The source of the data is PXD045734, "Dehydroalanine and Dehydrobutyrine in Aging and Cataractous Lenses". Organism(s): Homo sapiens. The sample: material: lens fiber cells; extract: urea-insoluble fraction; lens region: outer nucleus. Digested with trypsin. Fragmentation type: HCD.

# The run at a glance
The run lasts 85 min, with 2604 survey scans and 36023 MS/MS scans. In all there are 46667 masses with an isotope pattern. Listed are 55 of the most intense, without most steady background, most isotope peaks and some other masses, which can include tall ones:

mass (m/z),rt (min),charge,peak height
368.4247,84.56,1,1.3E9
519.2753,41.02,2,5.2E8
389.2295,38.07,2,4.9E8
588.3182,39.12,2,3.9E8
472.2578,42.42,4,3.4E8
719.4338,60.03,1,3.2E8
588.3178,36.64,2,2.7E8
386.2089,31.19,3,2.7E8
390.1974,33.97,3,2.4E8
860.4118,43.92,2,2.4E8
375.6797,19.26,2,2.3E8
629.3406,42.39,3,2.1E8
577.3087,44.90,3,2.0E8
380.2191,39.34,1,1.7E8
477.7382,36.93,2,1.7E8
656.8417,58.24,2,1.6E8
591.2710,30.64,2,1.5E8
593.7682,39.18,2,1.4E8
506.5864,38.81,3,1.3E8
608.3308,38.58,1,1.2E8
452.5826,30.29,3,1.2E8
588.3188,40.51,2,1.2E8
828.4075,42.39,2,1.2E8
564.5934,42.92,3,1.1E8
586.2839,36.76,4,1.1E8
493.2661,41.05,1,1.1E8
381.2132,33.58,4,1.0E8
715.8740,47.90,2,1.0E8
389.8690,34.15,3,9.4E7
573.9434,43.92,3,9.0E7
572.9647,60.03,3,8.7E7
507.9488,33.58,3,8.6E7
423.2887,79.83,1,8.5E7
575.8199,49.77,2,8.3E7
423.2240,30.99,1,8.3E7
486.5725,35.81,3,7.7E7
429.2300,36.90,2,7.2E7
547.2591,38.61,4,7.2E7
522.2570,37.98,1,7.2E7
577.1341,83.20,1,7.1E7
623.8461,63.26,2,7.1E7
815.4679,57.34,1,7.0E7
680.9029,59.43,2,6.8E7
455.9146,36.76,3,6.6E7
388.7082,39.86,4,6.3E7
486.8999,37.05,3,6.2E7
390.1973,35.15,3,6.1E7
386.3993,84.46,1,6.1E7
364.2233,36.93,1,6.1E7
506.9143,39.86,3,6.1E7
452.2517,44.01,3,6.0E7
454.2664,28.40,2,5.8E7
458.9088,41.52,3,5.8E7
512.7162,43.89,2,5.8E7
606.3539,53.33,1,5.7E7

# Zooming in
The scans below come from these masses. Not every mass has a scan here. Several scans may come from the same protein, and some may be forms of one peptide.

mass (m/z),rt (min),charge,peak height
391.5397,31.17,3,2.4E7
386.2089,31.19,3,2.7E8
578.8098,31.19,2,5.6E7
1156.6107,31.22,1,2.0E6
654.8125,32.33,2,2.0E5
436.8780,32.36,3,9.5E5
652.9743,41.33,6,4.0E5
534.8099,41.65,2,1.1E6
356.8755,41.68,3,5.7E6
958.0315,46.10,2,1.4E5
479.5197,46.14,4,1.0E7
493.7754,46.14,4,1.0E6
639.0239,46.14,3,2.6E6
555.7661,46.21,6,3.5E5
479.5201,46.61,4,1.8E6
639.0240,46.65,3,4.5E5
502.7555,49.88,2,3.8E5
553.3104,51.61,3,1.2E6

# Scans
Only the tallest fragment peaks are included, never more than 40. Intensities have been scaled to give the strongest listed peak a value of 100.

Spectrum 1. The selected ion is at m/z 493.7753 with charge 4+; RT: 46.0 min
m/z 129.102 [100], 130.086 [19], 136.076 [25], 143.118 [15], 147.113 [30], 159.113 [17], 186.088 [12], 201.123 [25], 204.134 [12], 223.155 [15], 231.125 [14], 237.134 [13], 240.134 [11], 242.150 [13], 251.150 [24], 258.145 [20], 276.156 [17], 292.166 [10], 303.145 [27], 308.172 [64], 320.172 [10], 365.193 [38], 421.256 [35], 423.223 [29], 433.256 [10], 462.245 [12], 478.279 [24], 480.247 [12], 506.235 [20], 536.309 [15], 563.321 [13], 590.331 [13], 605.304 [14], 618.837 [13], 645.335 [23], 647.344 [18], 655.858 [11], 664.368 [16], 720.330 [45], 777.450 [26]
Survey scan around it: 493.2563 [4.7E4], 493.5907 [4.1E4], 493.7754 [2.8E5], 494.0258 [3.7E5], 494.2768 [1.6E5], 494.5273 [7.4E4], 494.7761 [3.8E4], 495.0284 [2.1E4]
Top hit: AVHLPSGGQYK[Carbamidomethyl]IQIFEK - very weak, 35%; [Carbamidomethyl]-AVHLPSGGQYKIQIFEK - very weak, 30%
Ion assignments (first sequence):
ion	m/z
y1-18	129.102
y1-17	130.086
immonium Y	136.076
a2	143.118
y1	147.113
internal GQ	186.088
internal HL-28	223.155
internal VH	237.134
internal IQ	242.150
internal HL	251.150
y2-18	258.145
y2	276.156
b3	308.172
b4	421.256
y3	423.223
y4	536.309
y8^2	563.321
internal QYK[Carbamidomethyl]I	590.331
y9-17^2	618.837
y5-17	647.344
y10^2	655.858
y5	664.368
y6	777.450

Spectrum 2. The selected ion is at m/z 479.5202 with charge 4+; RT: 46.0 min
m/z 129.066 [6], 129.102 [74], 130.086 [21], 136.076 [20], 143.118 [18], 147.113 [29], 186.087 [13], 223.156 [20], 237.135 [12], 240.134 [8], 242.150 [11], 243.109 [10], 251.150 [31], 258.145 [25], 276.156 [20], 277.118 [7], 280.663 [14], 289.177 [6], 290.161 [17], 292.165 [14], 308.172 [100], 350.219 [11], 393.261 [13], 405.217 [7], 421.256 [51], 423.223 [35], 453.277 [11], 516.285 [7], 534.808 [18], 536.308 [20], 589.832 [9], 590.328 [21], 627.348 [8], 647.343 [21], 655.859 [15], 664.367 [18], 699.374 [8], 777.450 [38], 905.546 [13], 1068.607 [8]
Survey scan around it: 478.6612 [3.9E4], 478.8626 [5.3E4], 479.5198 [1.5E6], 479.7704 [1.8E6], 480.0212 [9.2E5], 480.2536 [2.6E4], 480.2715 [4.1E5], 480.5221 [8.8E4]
Top hit: AVHLPSGGQYKIQIFEK - very strong, 99%
Ion assignments:
ion	m/z
y1-18	129.102
y1-17	130.086
immonium Y	136.076
a2	143.118
y1	147.113
internal GQ	186.087
internal HL-28	223.156
internal VH	237.135
internal IQ	242.150
internal GGQ	243.109
internal HL	251.150
y2-18	258.145
y2	276.156
internal FE	277.118
b3-18	290.161
internal YK	292.165
b3	308.172
internal VHL	350.219
a4	393.261
y3-18	405.217
b4	421.256
y3	423.223
y7^2	453.277
y8^2	534.808
y4	536.308
y9-18^2	589.832
y10^2	627.348
y5-17	647.343
y11^2	655.859
y5	664.367
y12^2	699.374
y6	777.450
y7	905.546
y8	1068.607

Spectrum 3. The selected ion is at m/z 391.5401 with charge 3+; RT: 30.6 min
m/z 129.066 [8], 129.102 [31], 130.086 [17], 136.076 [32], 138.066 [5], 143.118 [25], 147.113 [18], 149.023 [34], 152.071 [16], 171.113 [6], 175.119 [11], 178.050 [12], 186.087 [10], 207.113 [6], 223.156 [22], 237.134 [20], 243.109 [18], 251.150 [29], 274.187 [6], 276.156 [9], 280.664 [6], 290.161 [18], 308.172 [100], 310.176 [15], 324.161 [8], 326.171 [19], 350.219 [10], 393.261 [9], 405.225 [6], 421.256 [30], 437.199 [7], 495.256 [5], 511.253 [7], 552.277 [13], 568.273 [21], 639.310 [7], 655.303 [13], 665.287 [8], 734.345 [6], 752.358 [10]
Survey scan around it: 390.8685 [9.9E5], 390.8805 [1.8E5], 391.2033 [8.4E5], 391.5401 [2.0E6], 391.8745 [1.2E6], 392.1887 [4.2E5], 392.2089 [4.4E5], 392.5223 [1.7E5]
Relative to scan 2, the neutral mass is about 742.45 Da lighter. Shared peaks include scan 2's b3, b4 and y1.
Top hit: AVHLP[Oxidation]SGGQYK - moderate, 65%
Ion assignments:
ion	m/z
y1-18	129.102
y1-17	130.086
immonium Y	136.076
a2	143.118
y1	147.113
b2	171.113
internal GQ	186.087
internal HL-28	223.156
internal VH	237.134
internal GGQ	243.109
internal HL	251.150
b3-18	290.161
b3	308.172
y2	310.176
internal VHL	350.219
a4	393.261
b4	421.256
y4	495.256
y5	552.277
y6	639.310
y7-18	734.345
y7	752.358

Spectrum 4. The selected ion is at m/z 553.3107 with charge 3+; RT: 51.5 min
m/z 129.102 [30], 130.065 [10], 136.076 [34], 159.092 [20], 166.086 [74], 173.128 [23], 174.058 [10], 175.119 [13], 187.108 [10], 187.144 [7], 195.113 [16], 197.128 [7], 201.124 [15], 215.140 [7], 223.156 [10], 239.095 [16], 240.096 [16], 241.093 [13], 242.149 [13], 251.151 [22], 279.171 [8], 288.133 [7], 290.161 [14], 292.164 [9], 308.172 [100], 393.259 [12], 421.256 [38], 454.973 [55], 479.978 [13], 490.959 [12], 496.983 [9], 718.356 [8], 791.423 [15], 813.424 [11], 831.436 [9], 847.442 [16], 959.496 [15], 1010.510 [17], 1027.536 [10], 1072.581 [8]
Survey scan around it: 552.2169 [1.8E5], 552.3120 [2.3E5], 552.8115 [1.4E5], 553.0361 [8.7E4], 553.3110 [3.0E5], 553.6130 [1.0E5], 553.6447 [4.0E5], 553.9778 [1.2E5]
Relative to scan 2, the neutral mass is about 257.14 Da lighter. The peaks in common include that scan's b3 and b4. Moved by the same mass: scan 2's y3 to 166.086 (y1 here), y4 to 279.171 (y2 here).
Top hit: AVHLPSGGQYKIQIF - strong, 90%
Ion assignments:
ion	m/z
immonium Y	136.076
y1	166.086
y2	279.171
b3-18	290.161
b3	308.172
a4	393.259
b4	421.256
b9	847.442
b10	1010.510

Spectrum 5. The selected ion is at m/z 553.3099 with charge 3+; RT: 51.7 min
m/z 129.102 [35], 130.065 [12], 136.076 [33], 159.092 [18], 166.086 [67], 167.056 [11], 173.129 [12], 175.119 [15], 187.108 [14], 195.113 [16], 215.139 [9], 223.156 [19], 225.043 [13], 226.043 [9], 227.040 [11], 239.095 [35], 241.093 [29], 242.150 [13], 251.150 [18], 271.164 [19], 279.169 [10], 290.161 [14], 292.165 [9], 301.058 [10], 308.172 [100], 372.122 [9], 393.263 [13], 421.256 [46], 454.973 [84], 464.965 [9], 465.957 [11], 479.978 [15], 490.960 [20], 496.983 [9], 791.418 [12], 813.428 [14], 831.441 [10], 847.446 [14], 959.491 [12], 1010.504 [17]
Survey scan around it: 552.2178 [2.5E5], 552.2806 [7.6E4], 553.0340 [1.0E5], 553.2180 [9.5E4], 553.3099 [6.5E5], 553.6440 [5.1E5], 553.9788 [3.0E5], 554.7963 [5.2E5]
Same precursor as scan 4 and at about the same time. The peaks in common include that scan's b3, b4, b9, b10, y1 and y2.
Top hit: AVHLPSGGQYKIQIF - strong, 90%
Ion assignments:
ion	m/z
immonium Y	136.076
y1	166.086
y2	279.169
b3-18	290.161
b3	308.172
a4	393.263
b4	421.256
b9	847.446
b10	1010.504

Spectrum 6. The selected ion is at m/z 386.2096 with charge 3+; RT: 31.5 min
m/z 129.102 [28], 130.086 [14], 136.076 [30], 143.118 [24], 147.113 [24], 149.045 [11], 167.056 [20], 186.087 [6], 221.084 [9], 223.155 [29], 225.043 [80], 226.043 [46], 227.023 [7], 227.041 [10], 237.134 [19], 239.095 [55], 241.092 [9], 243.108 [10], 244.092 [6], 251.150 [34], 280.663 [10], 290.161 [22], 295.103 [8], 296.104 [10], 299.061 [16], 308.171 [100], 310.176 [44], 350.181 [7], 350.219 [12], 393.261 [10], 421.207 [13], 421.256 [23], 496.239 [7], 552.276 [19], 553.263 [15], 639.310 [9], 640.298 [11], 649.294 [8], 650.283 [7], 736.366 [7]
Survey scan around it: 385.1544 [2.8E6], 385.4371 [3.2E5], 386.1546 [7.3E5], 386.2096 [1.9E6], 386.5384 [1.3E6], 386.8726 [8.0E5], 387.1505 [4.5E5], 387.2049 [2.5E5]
Relative to scan 2, this peptide measures about 758.44 Da lighter. The peaks in common include scan 2's b3, b4 and y1.
Top hit: AVHLPSGGQYK - very strong, 99%
Ion assignments:
ion	m/z
y1-18	129.102
y1-17	130.086
immonium Y	136.076
a2	143.118
y1	147.113
internal GGQ	243.108
b3-18	290.161
b3	308.171
y2	310.176
internal VHL	350.219
a4	393.261
y3-17	421.207
b4	421.256
y5	552.276
y6	639.310
y7	736.366

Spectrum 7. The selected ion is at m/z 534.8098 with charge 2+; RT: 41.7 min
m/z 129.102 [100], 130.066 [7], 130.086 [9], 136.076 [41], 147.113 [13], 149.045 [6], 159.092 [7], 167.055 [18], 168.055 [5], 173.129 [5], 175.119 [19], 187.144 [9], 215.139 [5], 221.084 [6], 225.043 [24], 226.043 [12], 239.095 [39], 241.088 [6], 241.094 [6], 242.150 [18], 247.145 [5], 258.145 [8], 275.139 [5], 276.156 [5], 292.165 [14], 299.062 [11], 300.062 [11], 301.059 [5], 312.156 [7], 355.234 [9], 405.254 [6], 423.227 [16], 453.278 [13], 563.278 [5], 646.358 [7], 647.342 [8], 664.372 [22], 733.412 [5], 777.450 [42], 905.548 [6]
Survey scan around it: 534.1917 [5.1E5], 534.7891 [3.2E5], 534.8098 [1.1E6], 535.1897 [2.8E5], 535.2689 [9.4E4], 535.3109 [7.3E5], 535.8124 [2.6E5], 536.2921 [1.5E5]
Against scan 2, the neutral mass is about 846.45 Da lighter. The peaks in common include that scan's y1, y2, y3, y5, y6, y7 and y7^2.
Top hit: YKIQIFEK - very strong, 99%
Ion assignments:
ion	m/z
y1-18	129.102
y1-17	130.086
immonium Y	136.076
y1	147.113
y2-18	258.145
b2-17	275.139
y2	276.156
b2	292.165
internal IQI	355.234
b3	405.254
y3	423.227
y7^2	453.278
y5-18	646.358
y5-17	647.342
y5	664.372
y6	777.450
y7	905.548

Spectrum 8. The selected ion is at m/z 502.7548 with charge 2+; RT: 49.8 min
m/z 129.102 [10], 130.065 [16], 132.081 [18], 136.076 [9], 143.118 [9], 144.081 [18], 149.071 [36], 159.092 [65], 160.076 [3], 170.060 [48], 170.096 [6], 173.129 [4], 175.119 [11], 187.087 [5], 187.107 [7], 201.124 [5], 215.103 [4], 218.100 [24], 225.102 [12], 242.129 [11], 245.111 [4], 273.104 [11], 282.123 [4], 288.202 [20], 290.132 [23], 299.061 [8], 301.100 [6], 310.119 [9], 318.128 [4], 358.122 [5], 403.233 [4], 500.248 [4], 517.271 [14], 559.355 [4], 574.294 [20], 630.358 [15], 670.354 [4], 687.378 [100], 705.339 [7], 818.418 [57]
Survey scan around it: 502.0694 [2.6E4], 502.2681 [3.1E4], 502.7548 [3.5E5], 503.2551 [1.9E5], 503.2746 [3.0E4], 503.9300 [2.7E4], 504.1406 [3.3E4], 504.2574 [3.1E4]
Top hit: WMGLNDRL - very strong, 99%
Ion assignments:
ion	m/z
immonium W	159.092
y2	288.202
a2	290.132
b2	318.128
y3	403.233
y4-17	500.248
y4	517.271
y5	630.358
y6-17	670.354
y6	687.378
y7	818.418

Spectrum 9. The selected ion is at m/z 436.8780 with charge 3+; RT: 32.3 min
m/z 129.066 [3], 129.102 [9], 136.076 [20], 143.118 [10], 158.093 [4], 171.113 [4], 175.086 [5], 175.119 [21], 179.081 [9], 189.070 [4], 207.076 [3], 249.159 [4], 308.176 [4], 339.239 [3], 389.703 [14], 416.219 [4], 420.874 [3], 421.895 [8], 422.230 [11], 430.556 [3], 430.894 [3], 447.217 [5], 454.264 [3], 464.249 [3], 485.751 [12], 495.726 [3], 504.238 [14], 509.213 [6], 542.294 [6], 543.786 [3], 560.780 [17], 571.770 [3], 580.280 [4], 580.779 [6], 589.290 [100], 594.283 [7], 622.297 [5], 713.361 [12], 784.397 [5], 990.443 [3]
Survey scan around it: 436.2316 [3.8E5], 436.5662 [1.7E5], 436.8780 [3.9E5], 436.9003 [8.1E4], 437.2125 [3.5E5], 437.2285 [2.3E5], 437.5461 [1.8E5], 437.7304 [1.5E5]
Top hit: MGLNDRLSSC[Carbamidomethyl]R - very strong, 99%
Ion assignments:
ion	m/z
internal GL-28	143.118
y1-17	158.093
internal GL	171.113
y1	175.119
b2	189.070
y6^2	389.703
y7^2	447.217
y8-17^2	495.726
y8^2	504.238
y4	509.213
y9^2	560.780
y10-18^2	580.280
y10-17^2	580.779
y10^2	589.290
y5	622.297
y8-17	990.443

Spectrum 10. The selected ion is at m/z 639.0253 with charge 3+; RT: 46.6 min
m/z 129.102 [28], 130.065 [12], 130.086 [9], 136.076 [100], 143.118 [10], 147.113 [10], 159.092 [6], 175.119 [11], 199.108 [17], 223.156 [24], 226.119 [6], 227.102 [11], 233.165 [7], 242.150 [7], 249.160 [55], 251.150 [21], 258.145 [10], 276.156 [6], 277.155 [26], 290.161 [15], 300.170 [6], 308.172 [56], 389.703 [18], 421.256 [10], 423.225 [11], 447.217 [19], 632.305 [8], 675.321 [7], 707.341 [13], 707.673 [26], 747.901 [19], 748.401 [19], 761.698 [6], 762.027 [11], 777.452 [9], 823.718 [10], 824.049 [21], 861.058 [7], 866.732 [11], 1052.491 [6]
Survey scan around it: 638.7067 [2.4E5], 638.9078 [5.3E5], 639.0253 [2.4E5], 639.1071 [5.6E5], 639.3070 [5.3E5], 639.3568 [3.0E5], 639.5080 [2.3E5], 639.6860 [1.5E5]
Same neutral mass as scan 2, at another charge. Recurring here: scan 2's b3, b4, y1, y2, y3 and y6.
Top hit: AVHLPSGGQYKIQIFEK - strong, 90%
Ion assignments:
ion	m/z
y1-18	129.102
y1-17	130.086
immonium Y	136.076
a2	143.118
y1	147.113
y2-18	258.145
y2	276.156
b3-18	290.161
b3	308.172
b4	421.256
y3	423.225
y13^2	747.901
y13^2 M+1	748.401
y6	777.452

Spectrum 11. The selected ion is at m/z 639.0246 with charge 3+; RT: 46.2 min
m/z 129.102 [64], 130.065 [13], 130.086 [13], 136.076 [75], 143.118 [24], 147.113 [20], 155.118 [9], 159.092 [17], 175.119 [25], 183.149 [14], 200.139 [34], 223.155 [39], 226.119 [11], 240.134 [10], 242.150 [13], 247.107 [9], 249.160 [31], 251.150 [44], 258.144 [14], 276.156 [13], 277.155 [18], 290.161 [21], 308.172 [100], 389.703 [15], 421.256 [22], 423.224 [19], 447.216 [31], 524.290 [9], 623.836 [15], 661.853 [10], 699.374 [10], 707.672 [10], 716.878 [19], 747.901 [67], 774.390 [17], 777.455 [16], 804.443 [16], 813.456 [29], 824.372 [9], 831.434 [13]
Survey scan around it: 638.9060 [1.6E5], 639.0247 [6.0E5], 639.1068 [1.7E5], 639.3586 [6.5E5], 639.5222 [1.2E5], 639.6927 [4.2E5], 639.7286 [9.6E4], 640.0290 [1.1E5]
The same neutral mass as scan 2, in a different charge state and at about the same time. The peaks in common include that scan's b3, b4, y1, y2, y3, y6 and y12^2.
Top hit: AVHLPSGGQYKIQIFEK - strong, 90%
Ion assignments:
ion	m/z
y1-18	129.102
y1-17	130.086
immonium Y	136.076
a2	143.118
y1	147.113
internal HL-28	223.155
internal IQ	242.150
internal HL	251.150
y2-18	258.144
y2	276.156
b3-18	290.161
b3	308.172
b4	421.256
y3	423.224
y12^2	699.374
y13^2	747.901
y6	777.455
y14^2	804.443

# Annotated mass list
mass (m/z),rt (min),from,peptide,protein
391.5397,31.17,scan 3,AVHLP[Oxidation]SGGQYK (uncertain),"CRYGS, if the peptide is right"
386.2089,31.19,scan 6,AVHLPSGGQYK,CRYGS
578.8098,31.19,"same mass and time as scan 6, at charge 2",AVHLPSGGQYK,CRYGS
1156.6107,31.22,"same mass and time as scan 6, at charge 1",AVHLPSGGQYK,CRYGS
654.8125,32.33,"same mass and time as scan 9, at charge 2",MGLNDRLSSC[Carbamidomethyl]R,CRYGS
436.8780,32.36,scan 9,MGLNDRLSSC[Carbamidomethyl]R,CRYGS
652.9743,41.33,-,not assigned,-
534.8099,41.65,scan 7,YKIQIFEK,CRYGS
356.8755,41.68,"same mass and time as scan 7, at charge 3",YKIQIFEK,CRYGS
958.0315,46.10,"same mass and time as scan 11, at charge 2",AVHLPSGGQYKIQIFEK,CRYGS
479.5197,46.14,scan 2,AVHLPSGGQYKIQIFEK,CRYGS
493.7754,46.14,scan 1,AVHLPSGGQYK[Carbamidomethyl]IQIFEK (only a guess),"CRYGS, if the peptide is right"
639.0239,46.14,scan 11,AVHLPSGGQYKIQIFEK,CRYGS
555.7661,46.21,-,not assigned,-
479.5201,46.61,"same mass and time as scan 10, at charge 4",AVHLPSGGQYKIQIFEK,CRYGS
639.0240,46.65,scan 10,AVHLPSGGQYKIQIFEK,CRYGS
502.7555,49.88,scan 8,WMGLNDRL,CRYGS
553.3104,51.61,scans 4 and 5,AVHLPSGGQYKIQIF,CRYGS

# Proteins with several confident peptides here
- Scans 2, 4, 5, 6, 7, 8, 9, 10 and 11: 6 peptides of Gamma-crystallin S (CRYGS, P22914). These scans cover residues 73-101 of its 178 residues. Scans 1 and 3 may belong here too.